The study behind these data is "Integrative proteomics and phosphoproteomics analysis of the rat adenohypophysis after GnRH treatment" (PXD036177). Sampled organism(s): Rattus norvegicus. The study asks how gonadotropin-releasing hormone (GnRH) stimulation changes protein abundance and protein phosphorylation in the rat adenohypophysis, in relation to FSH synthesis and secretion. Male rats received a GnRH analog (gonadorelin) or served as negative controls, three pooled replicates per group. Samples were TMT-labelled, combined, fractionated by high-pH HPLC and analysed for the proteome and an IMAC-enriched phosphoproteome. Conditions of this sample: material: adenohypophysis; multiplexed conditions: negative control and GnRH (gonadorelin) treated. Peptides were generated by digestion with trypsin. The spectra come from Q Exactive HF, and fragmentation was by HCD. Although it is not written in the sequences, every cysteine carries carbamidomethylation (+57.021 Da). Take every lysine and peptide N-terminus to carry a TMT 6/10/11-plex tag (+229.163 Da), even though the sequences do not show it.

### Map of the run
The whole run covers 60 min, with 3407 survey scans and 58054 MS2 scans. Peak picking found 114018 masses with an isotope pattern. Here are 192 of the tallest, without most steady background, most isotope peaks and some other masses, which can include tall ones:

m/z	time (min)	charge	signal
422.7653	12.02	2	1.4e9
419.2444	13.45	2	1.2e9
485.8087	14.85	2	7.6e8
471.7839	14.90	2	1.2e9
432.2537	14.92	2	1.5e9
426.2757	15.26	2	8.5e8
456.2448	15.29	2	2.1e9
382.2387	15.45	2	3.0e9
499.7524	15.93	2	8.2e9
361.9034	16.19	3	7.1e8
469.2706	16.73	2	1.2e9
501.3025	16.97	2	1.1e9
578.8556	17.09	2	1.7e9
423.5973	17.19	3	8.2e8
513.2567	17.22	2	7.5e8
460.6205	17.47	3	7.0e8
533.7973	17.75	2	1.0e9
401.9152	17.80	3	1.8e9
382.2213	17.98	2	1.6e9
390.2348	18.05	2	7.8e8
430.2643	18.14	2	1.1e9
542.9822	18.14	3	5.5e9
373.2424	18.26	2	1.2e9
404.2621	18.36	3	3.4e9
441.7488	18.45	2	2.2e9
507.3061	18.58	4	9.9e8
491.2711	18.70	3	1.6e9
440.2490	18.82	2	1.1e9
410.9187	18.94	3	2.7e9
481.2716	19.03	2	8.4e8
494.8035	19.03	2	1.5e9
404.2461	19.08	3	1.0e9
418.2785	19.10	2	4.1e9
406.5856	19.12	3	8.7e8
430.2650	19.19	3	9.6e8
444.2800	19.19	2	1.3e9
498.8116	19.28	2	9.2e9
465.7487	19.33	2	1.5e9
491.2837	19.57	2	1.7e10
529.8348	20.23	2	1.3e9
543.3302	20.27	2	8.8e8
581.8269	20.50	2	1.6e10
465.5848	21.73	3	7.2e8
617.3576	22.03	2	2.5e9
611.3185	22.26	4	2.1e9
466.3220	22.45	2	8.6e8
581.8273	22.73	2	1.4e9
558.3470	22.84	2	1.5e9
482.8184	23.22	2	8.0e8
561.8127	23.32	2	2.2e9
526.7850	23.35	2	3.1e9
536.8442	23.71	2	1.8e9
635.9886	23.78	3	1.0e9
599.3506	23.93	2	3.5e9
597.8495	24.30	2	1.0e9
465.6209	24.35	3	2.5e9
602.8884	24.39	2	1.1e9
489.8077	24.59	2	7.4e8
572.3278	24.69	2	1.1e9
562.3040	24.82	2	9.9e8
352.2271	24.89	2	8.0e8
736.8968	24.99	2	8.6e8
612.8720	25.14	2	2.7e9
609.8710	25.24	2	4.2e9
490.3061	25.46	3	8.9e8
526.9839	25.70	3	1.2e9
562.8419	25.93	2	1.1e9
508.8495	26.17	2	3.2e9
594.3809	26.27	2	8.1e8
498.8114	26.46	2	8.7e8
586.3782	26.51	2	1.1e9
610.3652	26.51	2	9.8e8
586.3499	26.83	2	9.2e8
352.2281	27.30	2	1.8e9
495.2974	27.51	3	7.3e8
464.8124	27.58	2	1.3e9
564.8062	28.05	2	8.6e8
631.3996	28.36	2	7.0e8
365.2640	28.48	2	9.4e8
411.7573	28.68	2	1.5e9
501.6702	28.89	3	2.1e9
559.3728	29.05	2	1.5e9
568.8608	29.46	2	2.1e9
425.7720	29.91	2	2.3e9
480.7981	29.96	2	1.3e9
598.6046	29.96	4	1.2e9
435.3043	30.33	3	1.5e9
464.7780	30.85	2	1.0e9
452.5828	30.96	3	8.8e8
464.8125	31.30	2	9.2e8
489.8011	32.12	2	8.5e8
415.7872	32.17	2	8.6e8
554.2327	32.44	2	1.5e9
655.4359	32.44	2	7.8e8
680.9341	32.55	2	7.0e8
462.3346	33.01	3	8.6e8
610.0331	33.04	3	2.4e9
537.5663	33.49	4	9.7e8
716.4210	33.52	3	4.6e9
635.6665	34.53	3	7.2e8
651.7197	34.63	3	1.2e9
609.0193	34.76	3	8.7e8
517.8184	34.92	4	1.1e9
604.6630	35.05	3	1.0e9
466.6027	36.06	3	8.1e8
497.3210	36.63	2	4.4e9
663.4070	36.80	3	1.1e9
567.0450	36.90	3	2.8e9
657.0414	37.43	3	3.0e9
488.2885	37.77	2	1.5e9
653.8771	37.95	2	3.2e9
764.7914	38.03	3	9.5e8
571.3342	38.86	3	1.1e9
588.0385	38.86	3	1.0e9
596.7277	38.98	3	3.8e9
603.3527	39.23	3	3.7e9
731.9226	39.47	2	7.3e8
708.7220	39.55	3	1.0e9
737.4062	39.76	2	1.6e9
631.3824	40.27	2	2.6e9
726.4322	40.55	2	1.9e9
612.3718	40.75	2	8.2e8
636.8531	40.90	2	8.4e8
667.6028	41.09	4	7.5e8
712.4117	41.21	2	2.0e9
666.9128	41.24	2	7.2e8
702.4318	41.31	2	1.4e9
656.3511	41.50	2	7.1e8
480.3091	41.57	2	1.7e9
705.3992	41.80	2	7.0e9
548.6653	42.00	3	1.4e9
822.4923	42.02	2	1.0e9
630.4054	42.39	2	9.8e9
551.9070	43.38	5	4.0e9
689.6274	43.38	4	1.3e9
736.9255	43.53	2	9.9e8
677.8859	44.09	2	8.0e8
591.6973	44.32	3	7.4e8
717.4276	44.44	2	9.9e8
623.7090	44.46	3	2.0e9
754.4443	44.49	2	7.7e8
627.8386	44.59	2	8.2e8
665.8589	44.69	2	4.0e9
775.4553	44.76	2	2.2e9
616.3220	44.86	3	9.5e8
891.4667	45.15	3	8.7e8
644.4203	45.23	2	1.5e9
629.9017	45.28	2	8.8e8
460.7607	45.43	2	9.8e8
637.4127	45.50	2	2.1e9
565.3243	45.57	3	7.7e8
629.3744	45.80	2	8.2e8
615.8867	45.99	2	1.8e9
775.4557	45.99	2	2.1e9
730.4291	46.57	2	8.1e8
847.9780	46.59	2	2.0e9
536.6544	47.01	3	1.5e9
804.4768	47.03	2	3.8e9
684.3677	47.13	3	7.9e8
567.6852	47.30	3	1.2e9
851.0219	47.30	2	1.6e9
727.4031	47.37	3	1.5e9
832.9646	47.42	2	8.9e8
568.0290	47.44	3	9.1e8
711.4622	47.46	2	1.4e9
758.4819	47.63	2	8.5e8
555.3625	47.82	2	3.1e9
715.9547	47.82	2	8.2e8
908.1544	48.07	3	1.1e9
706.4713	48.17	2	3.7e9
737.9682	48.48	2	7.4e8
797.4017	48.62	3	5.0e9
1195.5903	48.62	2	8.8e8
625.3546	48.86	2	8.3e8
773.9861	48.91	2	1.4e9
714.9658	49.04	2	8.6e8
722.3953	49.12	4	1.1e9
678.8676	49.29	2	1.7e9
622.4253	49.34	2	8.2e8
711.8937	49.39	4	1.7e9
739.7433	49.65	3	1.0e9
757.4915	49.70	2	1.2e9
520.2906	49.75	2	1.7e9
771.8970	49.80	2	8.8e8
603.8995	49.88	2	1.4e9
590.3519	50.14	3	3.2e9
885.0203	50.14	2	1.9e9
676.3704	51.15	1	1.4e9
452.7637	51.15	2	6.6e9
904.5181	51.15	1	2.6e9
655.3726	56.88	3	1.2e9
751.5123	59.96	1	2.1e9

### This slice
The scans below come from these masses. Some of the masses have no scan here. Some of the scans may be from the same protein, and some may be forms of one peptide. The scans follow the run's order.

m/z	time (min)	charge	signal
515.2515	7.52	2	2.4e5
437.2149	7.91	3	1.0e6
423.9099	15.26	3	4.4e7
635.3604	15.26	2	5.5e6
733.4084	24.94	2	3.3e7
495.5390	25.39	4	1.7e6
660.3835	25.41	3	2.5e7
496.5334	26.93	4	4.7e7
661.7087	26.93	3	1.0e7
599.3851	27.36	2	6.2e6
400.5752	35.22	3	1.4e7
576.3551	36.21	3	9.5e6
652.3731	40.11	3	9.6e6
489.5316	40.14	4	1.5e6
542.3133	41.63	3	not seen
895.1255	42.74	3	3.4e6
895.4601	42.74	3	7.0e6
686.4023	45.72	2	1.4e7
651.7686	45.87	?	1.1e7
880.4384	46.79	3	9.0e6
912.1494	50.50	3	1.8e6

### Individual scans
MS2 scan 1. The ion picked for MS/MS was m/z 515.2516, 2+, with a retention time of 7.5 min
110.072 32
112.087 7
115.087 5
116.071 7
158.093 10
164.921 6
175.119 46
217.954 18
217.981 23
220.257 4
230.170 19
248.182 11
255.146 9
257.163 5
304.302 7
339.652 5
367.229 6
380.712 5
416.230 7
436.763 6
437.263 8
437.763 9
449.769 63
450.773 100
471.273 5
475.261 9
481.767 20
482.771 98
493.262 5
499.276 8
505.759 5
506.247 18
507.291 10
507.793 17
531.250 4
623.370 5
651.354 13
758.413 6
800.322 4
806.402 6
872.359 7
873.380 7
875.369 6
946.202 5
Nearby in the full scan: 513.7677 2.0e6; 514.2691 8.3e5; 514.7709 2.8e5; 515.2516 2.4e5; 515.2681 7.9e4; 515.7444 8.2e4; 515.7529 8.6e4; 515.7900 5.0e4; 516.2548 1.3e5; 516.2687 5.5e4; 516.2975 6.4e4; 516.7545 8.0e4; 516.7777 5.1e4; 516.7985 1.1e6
Peak identities: no assignments
Assignment: not identified

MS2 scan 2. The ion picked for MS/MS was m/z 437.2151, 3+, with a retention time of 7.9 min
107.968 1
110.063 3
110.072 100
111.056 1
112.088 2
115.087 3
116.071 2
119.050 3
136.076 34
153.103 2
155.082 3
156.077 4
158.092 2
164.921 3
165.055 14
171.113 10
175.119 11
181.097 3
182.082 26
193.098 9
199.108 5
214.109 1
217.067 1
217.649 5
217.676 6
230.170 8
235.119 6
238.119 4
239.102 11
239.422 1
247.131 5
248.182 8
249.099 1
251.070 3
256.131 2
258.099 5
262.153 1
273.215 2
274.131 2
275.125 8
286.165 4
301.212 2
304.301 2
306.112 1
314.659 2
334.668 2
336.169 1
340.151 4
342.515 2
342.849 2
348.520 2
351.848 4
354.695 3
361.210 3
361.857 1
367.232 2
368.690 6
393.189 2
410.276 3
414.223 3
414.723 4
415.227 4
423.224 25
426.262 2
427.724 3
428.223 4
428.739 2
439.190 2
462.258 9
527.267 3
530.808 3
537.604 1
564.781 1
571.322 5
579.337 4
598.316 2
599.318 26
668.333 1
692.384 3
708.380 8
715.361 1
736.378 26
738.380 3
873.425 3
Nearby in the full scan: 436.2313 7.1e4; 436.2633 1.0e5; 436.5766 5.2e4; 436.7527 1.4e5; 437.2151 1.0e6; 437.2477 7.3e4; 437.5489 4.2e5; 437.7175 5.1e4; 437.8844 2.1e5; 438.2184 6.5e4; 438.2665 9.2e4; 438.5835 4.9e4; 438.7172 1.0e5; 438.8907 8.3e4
Peak identities: 182.082: y1; 239.102: y2; 340.151: y3; 361.210: b1; 462.258: b2; 599.318: b3; 736.378: b4; 368.690: b4^2; 873.425: b5; 564.781: b8^2; 428.223: b5-H2O^2; 527.267: b7-H2O^2; 571.322: a3; 708.380: a4; 171.113: int(PT-CO); 181.097: int(PT-H2O); 199.108: int(PT); 235.119: int(HP); 238.119: int(PTG-H2O); 247.131: int(HH-CO); 256.131: int(PTG); 275.125: int(HH); 336.169: int(HPT); 393.189: int(HPTG); 110.072: imm(H); 136.076: imm(Y); 230.170: whole tag
Assignment: MTHHHPTGY (prob. 99%)
Protein: ADP-ribosylhydrolase ARH1 (Adprh, Q02589)

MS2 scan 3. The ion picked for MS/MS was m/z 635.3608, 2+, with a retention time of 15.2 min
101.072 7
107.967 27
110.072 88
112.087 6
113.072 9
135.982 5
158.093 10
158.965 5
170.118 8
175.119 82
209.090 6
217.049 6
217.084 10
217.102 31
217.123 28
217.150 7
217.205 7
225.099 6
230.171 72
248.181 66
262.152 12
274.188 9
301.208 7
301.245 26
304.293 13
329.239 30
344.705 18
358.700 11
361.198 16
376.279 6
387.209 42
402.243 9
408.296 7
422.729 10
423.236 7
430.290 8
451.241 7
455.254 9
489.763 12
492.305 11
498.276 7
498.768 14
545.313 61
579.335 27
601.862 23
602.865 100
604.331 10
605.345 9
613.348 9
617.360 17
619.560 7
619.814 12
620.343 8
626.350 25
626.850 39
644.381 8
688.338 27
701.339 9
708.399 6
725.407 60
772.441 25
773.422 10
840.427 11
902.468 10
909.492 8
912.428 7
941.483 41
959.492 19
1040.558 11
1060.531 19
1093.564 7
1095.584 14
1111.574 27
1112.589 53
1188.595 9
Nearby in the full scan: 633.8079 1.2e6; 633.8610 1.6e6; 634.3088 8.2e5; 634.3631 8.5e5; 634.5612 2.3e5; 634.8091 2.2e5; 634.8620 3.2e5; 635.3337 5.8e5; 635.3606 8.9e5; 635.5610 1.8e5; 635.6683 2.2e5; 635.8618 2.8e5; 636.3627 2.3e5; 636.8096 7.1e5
Peak identities: 175.119: y1; 274.188: y2; 498.276: y4; 725.407: y6; 840.427: y7; 941.483: y8; 329.239: b1; 430.290: b2; 545.313: b3; 644.381: b4; 772.441: b5; 909.492: b6; 455.254: b6^2; 498.768: b7^2; 158.093: y1-NH3; 489.763: b7-H2O^2; 301.245: a1; 626.350: precursor-H2O^2; 626.850: precursor-NH3^2; 101.072: imm(Q); 110.072: imm(H); 112.087: imm(R-NH3); 230.171: whole tag
Assignment: VTDVQHSVR (prob. 99%)
Protein: Jouberin (Ahi1, Q6DTM3)

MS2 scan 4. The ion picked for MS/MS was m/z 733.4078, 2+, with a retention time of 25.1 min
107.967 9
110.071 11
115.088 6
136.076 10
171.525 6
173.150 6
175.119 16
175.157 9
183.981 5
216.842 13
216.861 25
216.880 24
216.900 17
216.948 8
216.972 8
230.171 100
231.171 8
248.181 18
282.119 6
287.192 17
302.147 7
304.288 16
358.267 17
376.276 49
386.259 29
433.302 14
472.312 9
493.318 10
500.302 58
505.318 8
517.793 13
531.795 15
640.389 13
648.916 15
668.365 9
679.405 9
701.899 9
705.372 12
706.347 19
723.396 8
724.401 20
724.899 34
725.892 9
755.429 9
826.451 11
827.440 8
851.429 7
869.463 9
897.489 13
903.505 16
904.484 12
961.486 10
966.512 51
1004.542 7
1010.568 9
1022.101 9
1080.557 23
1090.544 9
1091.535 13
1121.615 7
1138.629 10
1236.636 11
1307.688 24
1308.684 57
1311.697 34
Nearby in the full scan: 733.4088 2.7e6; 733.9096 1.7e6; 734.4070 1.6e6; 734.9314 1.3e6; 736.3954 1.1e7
Peak identities: 376.276: y1; 505.318: y2; 869.463: y5; 966.512: y6; 1080.557: y7; 287.192: b1; 386.259: b2; 500.302: b3; 961.486: b7; 1090.544: b8; 358.267: a2; 472.312: a3; 724.401: precursor-H2O^2; 724.899: precursor-NH3^2; 136.076: imm(Y); 230.171: whole tag; 231.171: whole tag M+1
Assignment: GVNPSNYEK (prob. 99%)
Protein: ADP-ribosylhydrolase ARH1 (Adprh, Q02589)

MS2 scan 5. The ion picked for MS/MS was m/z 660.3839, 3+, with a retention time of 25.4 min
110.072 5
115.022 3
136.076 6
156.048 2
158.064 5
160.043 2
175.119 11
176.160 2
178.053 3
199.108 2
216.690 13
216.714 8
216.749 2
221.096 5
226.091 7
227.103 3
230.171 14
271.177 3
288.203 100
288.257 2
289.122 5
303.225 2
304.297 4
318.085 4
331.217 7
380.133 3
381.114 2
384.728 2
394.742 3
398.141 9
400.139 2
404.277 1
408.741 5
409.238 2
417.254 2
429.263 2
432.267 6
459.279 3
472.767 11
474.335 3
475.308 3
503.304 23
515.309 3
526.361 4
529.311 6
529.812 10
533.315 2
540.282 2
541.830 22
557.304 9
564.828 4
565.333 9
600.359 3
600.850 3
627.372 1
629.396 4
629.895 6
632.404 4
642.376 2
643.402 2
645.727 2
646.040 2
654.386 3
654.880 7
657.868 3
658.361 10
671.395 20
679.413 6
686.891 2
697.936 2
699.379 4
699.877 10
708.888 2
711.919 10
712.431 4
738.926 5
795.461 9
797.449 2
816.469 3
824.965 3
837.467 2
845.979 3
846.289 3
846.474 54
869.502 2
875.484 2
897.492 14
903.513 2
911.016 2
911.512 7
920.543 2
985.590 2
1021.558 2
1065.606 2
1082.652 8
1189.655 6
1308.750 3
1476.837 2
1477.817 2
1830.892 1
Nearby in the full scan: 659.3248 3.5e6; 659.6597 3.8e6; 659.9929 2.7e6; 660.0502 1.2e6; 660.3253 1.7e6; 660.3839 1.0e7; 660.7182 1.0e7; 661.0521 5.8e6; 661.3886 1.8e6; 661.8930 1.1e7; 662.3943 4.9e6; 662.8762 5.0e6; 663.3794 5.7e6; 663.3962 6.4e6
Peak identities: 175.119: y1; 288.203: y2; 557.304: y5; 985.590: y7; 1082.652: y8; 541.830: y8^2; 1308.750: y10; 654.880: y10^2; 1476.837: y12; 738.926: y12^2; 824.965: y14^2; 331.217: b1; 432.267: b2; 503.304: b3; 600.359: b4; 671.395: b5; 897.492: b7; 711.919: b10^2; 846.474: b13^2; 271.177: y2-NH3; 540.282: y5-NH3; 533.315: y8-NH3^2; 837.467: b13-H2O^2; 303.225: a1; 404.277: a2; 475.308: a3; 643.402: a5; 654.386: precursor-H2O^3; 199.108: int(PE-CO); 227.103: int(PE); 627.372: int(KPGD); 795.461: int(PAKPGD); 230.171: whole tag
Assignment: TTAPAPEPAKPGDLR (prob. 99%)
Protein: Zinc finger CCCH domain-containing protein 18 (Zc3h18, Q6TQE1)

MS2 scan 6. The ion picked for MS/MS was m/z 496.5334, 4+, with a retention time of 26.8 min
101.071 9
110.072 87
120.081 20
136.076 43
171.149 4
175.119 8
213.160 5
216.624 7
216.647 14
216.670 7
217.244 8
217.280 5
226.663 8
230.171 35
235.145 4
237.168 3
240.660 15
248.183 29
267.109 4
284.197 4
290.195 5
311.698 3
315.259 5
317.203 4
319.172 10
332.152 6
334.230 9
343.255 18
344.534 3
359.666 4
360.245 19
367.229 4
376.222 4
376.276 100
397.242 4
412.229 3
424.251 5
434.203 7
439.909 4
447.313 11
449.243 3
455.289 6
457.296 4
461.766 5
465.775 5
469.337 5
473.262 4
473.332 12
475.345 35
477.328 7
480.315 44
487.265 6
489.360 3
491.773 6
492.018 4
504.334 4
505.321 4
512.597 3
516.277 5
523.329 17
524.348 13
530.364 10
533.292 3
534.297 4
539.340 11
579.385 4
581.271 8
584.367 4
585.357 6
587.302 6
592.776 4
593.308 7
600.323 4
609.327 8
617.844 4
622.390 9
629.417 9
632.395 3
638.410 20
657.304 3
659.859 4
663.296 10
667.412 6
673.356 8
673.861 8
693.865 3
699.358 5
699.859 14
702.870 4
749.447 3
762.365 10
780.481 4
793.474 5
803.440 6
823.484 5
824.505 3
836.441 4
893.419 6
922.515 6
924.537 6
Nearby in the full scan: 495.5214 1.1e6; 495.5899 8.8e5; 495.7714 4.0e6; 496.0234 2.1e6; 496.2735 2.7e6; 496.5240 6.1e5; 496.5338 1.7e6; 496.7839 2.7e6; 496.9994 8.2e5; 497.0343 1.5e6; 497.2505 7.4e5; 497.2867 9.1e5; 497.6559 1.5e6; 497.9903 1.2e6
Peak identities: 376.276: y1; 475.345: y2; 638.410: y3; 823.484: y5; 924.537: y6; 702.870: y10^2; 343.255: b1; 480.315: b2; 240.660: b2^2; 579.385: b3; 290.195: b3^2; 793.474: b5; 397.242: b5^2; 922.515: b6; 461.766: b6^2; 609.327: b9^2; 673.356: b10^2; 449.243: b10^3; 749.447: y4-NH3; 587.302: y8-NH3^2; 693.865: y10-H2O^2; 600.323: b9-H2O^2; 315.259: a1; 267.109: int(EH); 101.071: imm(Q); 110.072: imm(H); 136.076: imm(Y); 230.171: whole tag; 673.861: b10^2 M+1
Assignment: IHVVDEHTGQYVK (prob. 99%)
Protein: Jouberin (Ahi1, Q6DTM3)
Further peaks fit a co-eluting peptide: LNQHNHFFHFDGSR, 4+, precursor 497.00. Ions: 175.119: y1; 319.172: y3; 434.203: y4; 457.296: b2; 581.271: y5; 585.357: b3

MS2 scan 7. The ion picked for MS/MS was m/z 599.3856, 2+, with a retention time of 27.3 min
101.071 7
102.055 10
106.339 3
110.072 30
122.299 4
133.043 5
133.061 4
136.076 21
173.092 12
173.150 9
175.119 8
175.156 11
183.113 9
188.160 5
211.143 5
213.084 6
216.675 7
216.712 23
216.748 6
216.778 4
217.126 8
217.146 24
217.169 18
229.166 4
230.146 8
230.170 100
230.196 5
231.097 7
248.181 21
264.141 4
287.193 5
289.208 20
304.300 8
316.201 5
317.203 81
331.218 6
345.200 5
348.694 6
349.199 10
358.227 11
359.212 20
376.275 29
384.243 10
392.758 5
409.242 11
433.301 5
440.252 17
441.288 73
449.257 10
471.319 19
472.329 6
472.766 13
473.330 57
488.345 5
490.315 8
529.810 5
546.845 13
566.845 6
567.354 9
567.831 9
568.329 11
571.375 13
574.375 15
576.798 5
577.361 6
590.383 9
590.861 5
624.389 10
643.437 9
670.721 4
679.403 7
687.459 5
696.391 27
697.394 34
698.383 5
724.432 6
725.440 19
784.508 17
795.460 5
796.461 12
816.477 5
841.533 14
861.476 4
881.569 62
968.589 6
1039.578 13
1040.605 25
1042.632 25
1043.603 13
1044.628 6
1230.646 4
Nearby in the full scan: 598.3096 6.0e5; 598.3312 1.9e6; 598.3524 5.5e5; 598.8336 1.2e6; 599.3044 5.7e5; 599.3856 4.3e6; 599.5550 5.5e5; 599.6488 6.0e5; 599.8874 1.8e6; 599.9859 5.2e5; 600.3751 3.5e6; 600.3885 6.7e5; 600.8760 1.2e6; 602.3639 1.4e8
Peak identities: 376.275: y1; 473.330: y2; 574.375: y3; 687.459: y4; 784.508: y5; 392.758: y5^2; 881.569: y6; 441.288: y6^2; 317.203: b1; 624.389: b4; 725.440: b5; 384.243: y5-NH3^2; 289.208: a1; 590.383: precursor-H2O^2; 590.861: precursor-NH3^2; 409.242: int(PPLT); 230.170: whole tag
Assignment: SPPLTPK (prob. 99%)
Protein: Jouberin (Ahi1, Q6DTM3)

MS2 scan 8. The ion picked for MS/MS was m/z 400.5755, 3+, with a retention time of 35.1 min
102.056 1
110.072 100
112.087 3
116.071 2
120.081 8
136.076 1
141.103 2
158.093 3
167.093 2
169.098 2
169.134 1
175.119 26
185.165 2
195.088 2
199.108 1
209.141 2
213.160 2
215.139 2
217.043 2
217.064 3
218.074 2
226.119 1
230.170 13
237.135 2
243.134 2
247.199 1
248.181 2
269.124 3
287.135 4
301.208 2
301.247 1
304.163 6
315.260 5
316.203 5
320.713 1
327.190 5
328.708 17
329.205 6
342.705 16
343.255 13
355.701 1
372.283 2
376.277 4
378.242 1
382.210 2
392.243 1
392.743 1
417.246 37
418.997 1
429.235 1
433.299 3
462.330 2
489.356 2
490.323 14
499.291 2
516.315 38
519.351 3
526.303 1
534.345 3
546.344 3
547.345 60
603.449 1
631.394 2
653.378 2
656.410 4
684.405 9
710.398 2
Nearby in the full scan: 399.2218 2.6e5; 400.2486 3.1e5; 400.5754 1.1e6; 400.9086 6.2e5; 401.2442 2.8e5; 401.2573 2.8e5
Peak identities: 175.119: y1; 304.163: y2; 417.246: y3; 516.315: y4; 653.378: y5; 327.190: y5^2; 710.398: y6; 355.701: y6^2; 429.235: y7^2; 343.255: b1; 490.323: b2; 547.345: b3; 684.405: b4; 342.705: b4^2; 392.243: b5^2; 158.093: y1-NH3; 287.135: y2-NH3; 499.291: y4-NH3; 315.260: a1; 462.330: a2; 519.351: a3; 656.410: a4; 167.093: int(GH-CO); 185.165: int(VL-CO); 195.088: int(GH); 209.141: int(HV-CO); 213.160: int(VL); 215.139: int(LE-CO); 237.135: int(HV); 243.134: int(LE); 102.056: imm(E); 110.072: imm(H); 112.087: imm(R-NH3); 120.081: imm(F); 230.170: whole tag
Assignment: LFGHVLER (prob. 99%)
Protein: Endoplasmic reticulum protein SC65 (P3h4, Q64375)

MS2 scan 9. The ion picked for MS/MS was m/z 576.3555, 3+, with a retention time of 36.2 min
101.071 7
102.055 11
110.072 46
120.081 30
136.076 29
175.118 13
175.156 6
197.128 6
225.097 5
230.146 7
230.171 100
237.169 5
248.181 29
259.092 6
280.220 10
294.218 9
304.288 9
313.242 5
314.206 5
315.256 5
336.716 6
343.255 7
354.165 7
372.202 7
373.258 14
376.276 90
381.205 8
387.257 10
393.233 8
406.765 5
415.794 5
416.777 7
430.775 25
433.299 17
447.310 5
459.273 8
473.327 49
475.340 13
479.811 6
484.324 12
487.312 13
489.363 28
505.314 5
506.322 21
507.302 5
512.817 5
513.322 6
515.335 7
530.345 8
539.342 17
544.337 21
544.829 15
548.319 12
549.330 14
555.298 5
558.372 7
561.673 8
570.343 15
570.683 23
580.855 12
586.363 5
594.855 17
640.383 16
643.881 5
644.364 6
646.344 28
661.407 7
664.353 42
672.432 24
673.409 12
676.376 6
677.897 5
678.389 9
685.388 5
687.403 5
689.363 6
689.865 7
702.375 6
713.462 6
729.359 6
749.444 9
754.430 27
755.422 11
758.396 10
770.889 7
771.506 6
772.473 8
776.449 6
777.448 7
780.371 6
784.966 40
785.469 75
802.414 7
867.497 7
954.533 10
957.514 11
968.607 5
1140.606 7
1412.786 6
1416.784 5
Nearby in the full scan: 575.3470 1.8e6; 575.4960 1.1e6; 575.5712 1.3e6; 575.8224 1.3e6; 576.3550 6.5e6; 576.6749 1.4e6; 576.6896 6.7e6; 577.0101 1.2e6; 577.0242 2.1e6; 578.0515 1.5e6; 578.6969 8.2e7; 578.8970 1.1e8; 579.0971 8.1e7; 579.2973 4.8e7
Peak identities: 376.276: y1; 539.342: y2; 640.383: y3; 754.430: y4; 867.497: y5; 954.533: y6; 1140.606: y7; 294.218: b1^2; 387.257: b2^2; 430.775: b3^2; 487.312: b4^2; 544.337: b5^2; 594.855: b6^2; 570.343: precursor-H2O^3; 570.683: precursor-NH3^3; 136.076: imm(Y); 230.171: whole tag
Assignment: KWSLNTYK (prob. 99%)
Protein: Arfaptin-1 (Arfip1, Q9JHU5)

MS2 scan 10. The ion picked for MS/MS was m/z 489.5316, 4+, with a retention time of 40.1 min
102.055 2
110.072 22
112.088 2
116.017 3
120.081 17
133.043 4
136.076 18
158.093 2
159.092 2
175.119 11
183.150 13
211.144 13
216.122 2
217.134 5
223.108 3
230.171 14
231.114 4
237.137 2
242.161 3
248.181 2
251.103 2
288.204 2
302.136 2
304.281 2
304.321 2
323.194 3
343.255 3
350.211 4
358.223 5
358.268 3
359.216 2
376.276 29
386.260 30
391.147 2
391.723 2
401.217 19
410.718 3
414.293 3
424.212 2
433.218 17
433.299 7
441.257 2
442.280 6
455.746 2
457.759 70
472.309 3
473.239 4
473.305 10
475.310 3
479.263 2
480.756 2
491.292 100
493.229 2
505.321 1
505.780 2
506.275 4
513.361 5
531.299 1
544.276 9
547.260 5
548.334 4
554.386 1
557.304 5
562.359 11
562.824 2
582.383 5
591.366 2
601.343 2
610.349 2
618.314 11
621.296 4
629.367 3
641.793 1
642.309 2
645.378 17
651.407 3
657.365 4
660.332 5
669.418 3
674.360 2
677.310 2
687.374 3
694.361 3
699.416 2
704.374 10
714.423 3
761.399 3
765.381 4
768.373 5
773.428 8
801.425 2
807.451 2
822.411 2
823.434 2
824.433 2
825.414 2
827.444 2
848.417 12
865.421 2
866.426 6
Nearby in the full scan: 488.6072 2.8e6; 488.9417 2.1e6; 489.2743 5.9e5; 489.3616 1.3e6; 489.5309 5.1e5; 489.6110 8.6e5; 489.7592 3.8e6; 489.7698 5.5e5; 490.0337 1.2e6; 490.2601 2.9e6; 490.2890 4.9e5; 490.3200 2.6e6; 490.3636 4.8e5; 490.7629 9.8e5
Peak identities: 376.276: y1; 433.299: y2; 548.334: y3; 645.378: y4; 323.194: y4^2; 391.723: y5^2; 441.257: y6^2; 505.780: y7^2; 687.374: y10^2; 386.260: b2; 582.383: b4; 669.418: b5; 531.299: y3-NH3; 651.407: b5-H2O; 358.268: a2; 554.386: a4; 479.263: int(LEVH); 493.229: int(SYLE); 102.055: imm(E); 110.072: imm(H); 136.076: imm(Y); 230.171: whole tag
Assignment: GVPVSYLEVHPN[Deamidated]GK (prob. 98%)
Protein: Jouberin (Ahi1, Q6DTM3)

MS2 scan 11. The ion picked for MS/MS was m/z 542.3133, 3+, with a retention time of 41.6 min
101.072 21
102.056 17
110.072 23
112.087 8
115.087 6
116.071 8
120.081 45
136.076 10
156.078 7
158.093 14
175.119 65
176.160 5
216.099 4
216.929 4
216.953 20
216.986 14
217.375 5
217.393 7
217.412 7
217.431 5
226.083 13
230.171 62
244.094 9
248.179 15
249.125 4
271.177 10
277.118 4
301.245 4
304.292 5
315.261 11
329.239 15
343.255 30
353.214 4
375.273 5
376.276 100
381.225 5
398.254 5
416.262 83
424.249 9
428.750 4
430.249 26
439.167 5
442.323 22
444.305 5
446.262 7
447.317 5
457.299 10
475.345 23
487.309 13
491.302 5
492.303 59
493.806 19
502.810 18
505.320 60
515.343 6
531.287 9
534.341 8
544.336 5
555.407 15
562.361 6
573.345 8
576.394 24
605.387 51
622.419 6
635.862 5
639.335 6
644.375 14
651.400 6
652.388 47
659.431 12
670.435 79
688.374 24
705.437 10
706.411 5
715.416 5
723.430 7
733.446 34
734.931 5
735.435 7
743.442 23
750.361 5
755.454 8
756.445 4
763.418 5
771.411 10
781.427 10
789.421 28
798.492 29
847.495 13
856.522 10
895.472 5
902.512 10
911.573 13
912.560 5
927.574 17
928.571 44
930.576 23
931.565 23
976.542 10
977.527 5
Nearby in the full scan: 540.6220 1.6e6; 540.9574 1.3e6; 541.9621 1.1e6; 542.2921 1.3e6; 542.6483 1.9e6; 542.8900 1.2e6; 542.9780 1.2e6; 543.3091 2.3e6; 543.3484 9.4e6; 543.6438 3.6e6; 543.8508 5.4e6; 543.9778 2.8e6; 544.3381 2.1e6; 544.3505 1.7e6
Peak identities: 376.276: y1; 475.345: y2; 576.394: y3; 723.430: y4; 444.305: b2; 573.345: b3; 688.374: b4; 789.421: b5; 902.512: b6; 659.431: y4-CH4SO; 706.411: y4-NH3; 353.214: y4-H2O^2; 771.411: b5-H2O; 102.056: imm(E); 230.171: whole tag
Assignment: TIEDTLM[Oxidation]TVK (prob. 98%)
Protein: Arfaptin-1 (Arfip1, Q9JHU5)
Further peaks fit a co-eluting peptide: VYLQNEFEK, 3+, precursor 543.31. Ions: 492.303: b2; 505.320: y2; 605.387: b3; 652.388: y3; 733.446: b4; 847.495: b5; 895.472: y5

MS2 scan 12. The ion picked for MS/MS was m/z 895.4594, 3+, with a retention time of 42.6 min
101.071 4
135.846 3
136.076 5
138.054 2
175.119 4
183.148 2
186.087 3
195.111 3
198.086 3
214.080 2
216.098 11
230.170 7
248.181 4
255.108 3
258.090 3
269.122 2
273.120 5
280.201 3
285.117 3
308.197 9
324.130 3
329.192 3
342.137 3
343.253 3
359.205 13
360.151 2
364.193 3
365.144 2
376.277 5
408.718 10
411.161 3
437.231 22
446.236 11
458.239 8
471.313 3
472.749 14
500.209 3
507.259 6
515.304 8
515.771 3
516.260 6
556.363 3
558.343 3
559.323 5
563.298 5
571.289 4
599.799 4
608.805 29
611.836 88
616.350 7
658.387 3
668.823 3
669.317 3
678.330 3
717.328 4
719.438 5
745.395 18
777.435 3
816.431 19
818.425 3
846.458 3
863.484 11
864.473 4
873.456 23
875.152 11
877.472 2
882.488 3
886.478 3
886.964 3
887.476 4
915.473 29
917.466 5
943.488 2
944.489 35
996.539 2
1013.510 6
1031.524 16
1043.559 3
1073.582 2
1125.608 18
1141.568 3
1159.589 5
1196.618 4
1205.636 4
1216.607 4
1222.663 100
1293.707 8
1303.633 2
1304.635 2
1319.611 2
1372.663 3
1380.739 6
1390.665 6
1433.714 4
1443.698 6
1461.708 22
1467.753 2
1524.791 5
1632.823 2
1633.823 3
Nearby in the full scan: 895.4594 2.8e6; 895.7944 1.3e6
Peak identities: 175.119: y1; 359.205: y3; 446.236: y4; 559.323: y5; 658.387: y6; 818.425: y7; 915.473: y8; 458.239: y8^2; 1125.608: y10; 1222.663: y11; 611.836: y11^2; 1293.707: y12; 1380.739: y13; 1467.753: y14; 1524.791: y15; 515.304: b3; 616.350: b4; 745.395: b5; 816.431: b6; 873.456: b7; 944.489: b8; 1031.524: b9; 1159.589: b10; 1216.607: b11; 1303.633: b12; 1390.665: b13; 1461.708: b14; 1205.636: y11-NH3; 1013.510: b9-H2O; 1141.568: b10-H2O; 1372.663: b13-H2O; 1443.698: b14-H2O; 1433.714: a14; 186.087: int(QG); 195.111: int(PP); 198.086: int(SQ-H2O); 216.098: int(SQ); 255.108: int(SQG-H2O); 258.090: int(PC); 273.120: int(SQG); 308.197: int(PPL); 360.151: int(SQGS); 101.071: imm(Q); 230.170: whole tag; 1304.635: b12 M+1
Assignment: EGVTEAGASQGSSAPPLPCVLSPSR via the M+1 peak (prob. 99%)
Protein: Arfaptin-1 (Arfip1, Q9JHU5)

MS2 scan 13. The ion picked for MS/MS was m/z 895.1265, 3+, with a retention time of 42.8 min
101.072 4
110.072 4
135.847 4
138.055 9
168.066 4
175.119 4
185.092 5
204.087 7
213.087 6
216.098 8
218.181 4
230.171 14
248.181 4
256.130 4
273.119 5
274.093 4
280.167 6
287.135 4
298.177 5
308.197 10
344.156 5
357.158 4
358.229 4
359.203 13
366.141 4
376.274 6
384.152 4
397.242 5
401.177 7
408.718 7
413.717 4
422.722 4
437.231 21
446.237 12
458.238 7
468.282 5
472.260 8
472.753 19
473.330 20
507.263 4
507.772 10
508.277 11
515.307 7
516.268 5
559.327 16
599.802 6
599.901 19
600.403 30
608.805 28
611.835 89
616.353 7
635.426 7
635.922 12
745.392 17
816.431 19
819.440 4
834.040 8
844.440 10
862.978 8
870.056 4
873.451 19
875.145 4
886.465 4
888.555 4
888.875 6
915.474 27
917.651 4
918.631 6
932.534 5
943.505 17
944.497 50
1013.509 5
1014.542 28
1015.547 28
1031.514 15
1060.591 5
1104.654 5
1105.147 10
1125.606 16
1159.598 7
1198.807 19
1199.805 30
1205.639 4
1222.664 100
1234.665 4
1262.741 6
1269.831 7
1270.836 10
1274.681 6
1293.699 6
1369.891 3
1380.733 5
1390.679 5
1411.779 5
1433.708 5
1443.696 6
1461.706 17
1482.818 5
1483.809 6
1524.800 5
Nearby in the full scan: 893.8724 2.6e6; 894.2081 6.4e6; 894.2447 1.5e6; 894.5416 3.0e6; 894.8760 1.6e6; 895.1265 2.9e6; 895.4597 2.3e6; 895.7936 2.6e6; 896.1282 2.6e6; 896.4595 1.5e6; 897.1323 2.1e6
Peak identities: 175.119: y1; 359.203: y3; 446.237: y4; 559.327: y5; 280.167: y5^2; 915.474: y8; 458.238: y8^2; 1125.606: y10; 1222.664: y11; 611.835: y11^2; 1293.699: y12; 1380.733: y13; 1524.800: y15; 515.307: b3; 616.353: b4; 745.392: b5; 816.431: b6; 873.451: b7; 944.497: b8; 1031.514: b9; 1159.598: b10; 1390.679: b13; 1461.706: b14; 1205.639: y11-NH3; 1013.509: b9-H2O; 1443.696: b14-H2O; 1433.708: a14; 185.092: int(SP); 216.098: int(SQ); 256.130: int(SAP); 273.119: int(SQG); 287.135: int(ASQ); 298.177: int(LSP); 308.197: int(PPL); 344.156: int(GASQ); 357.158: int(PCV); 101.072: imm(Q); 230.171: whole tag
Assignment: EGVTEAGASQGSSAPPLPCVLSPSR (prob. 99%)
Protein: Arfaptin-1 (Arfip1, Q9JHU5)
Further peaks fit a co-eluting peptide: QGQETAVAPSLVAPALSKPK, 3+, precursor 893.87. Ions: 376.274: y1; 473.330: y2; 844.440: b6; 943.505: b7; 1014.542: b8; 1269.831: y8

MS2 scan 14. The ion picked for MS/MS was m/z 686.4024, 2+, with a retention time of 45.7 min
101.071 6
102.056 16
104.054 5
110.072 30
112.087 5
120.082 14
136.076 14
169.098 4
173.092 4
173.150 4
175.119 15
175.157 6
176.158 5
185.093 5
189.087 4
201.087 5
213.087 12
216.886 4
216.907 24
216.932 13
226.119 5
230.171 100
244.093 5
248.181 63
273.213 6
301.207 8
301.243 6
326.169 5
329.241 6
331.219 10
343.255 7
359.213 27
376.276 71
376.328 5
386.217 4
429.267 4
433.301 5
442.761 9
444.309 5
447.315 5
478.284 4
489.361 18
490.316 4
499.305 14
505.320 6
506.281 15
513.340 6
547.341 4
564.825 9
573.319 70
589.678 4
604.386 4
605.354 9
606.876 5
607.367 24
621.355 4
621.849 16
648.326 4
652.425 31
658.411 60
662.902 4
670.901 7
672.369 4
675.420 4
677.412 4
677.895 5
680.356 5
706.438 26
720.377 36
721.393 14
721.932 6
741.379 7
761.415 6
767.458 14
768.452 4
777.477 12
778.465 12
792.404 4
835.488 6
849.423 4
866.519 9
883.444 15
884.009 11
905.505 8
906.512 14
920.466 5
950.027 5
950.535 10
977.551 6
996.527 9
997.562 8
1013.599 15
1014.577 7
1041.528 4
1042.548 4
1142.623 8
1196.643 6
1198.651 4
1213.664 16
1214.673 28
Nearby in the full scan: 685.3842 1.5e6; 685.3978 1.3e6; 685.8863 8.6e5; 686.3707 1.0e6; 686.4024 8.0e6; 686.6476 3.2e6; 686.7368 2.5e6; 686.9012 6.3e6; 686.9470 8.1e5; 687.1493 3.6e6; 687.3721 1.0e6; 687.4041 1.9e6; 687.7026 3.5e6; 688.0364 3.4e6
Peak identities: 376.276: y1; 489.361: y2; 652.425: y3; 767.458: y4; 866.519: y5; 1013.599: y6; 359.213: b1; 506.281: b2; 605.354: b3; 720.377: b4; 883.444: b5; 996.527: b6; 331.219: a1; 478.284: a2; 677.895: precursor-NH3^2; 102.056: imm(E); 120.082: imm(F); 136.076: imm(Y); 230.171: whole tag
Assignment: EFVDYLK (prob. 99%)
Protein: Mitochondrial inner membrane m-AAA protease component paraplegin (Spg7, Q7TT47)

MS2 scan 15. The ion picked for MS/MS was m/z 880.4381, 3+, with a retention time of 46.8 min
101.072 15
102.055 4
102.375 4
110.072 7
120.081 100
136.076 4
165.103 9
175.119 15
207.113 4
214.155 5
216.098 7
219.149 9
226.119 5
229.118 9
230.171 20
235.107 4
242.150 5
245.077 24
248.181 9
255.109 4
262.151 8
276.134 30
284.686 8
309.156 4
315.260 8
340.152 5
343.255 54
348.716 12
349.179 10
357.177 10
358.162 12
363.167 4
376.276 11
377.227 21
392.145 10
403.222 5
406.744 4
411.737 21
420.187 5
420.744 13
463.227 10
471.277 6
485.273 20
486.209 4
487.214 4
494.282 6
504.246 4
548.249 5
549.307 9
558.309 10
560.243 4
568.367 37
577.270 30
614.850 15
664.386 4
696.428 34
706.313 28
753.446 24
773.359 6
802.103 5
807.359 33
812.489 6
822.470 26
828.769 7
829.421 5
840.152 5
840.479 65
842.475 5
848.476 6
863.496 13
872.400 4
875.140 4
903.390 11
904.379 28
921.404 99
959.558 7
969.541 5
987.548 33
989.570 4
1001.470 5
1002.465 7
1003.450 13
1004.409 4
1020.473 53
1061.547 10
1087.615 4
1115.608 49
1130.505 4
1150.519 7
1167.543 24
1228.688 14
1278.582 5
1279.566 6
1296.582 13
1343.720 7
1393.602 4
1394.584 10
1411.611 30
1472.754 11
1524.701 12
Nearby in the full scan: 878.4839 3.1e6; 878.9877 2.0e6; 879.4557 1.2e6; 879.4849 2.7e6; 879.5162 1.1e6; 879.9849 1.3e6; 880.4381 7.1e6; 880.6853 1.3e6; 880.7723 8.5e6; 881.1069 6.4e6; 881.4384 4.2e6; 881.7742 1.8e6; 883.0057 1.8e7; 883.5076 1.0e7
Peak identities: 175.119: y1; 262.151: y2; 349.179: y3; 463.227: y4; 577.270: y5; 706.313: y6; 807.359: y7; 921.404: y8; 1020.473: y9; 1167.543: y10; 1296.582: y11; 1411.611: y12; 1524.701: y13; 343.255: b1; 568.367: b3; 696.428: b4; 753.446: b5; 840.479: b6; 987.548: b7; 1115.608: b8; 1228.688: b9; 1343.720: b10; 1472.754: b11; 560.243: y5-NH3; 903.390: y8-H2O; 904.379: y8-NH3; 1002.465: y9-H2O; 1003.450: y9-NH3; 1150.519: y10-NH3; 1278.582: y11-H2O; 1279.566: y11-NH3; 1393.602: y12-H2O; 1394.584: y12-NH3; 822.470: b6-H2O; 969.541: b7-H2O; 315.260: a1; 812.489: a6; 959.558: a7; 1087.615: a8; 207.113: int(SF-CO); 214.155: int(QI-CO); 216.098: int(NT); 226.119: int(PQ); 229.118: int(ID); 235.107: int(SF); 242.150: int(QI); 245.077: int(DE); 276.134: int(FQ); 340.152: int(IDE-H2O); 357.177: int(QID); 358.162: int(IDE); 363.167: int(SFQ); 392.145: int(DEF); 420.187: int(QGSF); 504.246: int(FQID); 101.072: imm(Q); 102.055: imm(E); 120.081: imm(F); 230.171: whole tag
Assignment: LPQQGSFQIDEFVNTENNSSR (prob. 99%)
Protein: Jouberin (Ahi1, Q6DTM3)

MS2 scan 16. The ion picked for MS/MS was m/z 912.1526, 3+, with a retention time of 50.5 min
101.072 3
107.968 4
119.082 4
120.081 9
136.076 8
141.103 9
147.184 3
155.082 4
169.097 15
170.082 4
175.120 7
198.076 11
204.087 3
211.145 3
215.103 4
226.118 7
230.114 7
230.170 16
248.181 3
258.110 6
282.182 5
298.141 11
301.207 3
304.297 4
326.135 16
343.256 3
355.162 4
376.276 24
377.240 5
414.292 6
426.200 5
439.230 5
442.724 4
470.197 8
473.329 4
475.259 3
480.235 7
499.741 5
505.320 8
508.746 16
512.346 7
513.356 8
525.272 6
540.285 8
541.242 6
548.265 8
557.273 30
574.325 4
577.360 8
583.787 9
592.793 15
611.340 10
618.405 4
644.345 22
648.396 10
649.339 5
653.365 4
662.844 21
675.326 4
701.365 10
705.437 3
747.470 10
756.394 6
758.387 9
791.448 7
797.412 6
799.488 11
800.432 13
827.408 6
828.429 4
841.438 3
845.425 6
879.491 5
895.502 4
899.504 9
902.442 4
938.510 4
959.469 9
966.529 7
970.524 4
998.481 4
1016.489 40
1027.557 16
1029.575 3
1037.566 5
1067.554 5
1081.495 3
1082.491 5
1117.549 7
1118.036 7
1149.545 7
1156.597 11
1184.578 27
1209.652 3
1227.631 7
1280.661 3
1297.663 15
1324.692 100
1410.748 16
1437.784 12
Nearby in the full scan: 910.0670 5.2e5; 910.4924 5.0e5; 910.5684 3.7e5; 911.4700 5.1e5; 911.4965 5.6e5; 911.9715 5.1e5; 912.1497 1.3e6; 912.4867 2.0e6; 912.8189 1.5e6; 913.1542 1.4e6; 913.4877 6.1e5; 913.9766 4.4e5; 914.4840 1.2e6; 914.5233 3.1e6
Peak identities: 175.120: y1; 439.230: y3; 540.285: y4; 653.365: y5; 800.432: y6; 899.504: y7; 970.524: y8; 1027.557: y9; 1156.597: y10; 1227.631: y11; 1324.692: y12; 662.844: y12^2; 1437.784: y13; 644.345: b4; 701.365: b5; 758.387: b6; 845.425: b7; 902.442: b8; 959.469: b9; 1016.489: b10; 1184.578: b12; 1297.663: b13; 1410.748: b14; 879.491: y17-H2O^2; 827.408: b7-H2O; 998.481: b10-H2O; 141.103: int(PA-CO); 155.082: int(GP); 169.097: int(PA); 211.145: int(LP); 226.118: int(GPA); 258.110: int(AEG); 282.182: int(PAL); 298.141: int(PAE); 355.162: int(PAEG); 426.200: int(PAEGA); 525.272: int(PAEGAV); 120.081: imm(F); 136.076: imm(Y); 230.170: whole tag
Assignment: EEGVGGSGGGPALLPAEGAVFLTTYR (prob. 99%)
Protein: SET binding factor 1 (Sbf1, M0RAP5)

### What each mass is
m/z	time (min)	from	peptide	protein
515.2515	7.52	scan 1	unknown	-
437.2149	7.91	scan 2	MTHHHPTGY	Adprh
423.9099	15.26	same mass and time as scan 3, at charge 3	VTDVQHSVR	Ahi1
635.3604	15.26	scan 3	VTDVQHSVR	Ahi1
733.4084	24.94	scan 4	GVNPSNYEK	Adprh
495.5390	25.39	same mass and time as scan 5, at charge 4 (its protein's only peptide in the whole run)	TTAPAPEPAKPGDLR	Zc3h18 (rests on one peptide)
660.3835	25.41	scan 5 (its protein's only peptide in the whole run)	TTAPAPEPAKPGDLR	Zc3h18 (rests on one peptide)
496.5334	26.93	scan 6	IHVVDEHTGQYVK	Ahi1
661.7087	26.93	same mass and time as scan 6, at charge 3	IHVVDEHTGQYVK	Ahi1
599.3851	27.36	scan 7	SPPLTPK	Ahi1
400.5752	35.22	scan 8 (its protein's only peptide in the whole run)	LFGHVLER	P3h4 (rests on one peptide)
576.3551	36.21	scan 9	KWSLNTYK	Arfip1
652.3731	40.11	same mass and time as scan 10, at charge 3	GVPVSYLEVHPN[Deamidated]GK	Ahi1
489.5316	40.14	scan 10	GVPVSYLEVHPN[Deamidated]GK	Ahi1
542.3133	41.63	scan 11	TIEDTLM[Oxidation]TVK	Arfip1
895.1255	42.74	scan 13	EGVTEAGASQGSSAPPLPCVLSPSR	Arfip1
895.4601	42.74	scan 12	EGVTEAGASQGSSAPPLPCVLSPSR via the M+1 peak	Arfip1
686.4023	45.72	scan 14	EFVDYLK	Spg7
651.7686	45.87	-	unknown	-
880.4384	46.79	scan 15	LPQQGSFQIDEFVNTENNSSR	Ahi1
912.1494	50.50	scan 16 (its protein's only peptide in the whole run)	EEGVGGSGGGPALLPAEGAVFLTTYR	Sbf1 (rests on one peptide)

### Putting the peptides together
- Scans 2 and 4: 2 peptides of ADP-ribosylhydrolase ARH1 (Adprh, Q02589). These scans cover residues 166-174 and 327-335 of its 362 residues.
- Scans 3, 6, 7, 10 and 15: 5 peptides of Jouberin (Ahi1, Q6DTM3). These scans cover residues 219-231, 628-636, 651-664, 806-826 and 975-981 of its 1047 residues.
- Scans 9, 11, 12 and 13: 3 peptides of Arfaptin-1 (Arfip1, Q9JHU5). These scans cover residues 58-82, 123-130 and 242-251 of its 366 residues.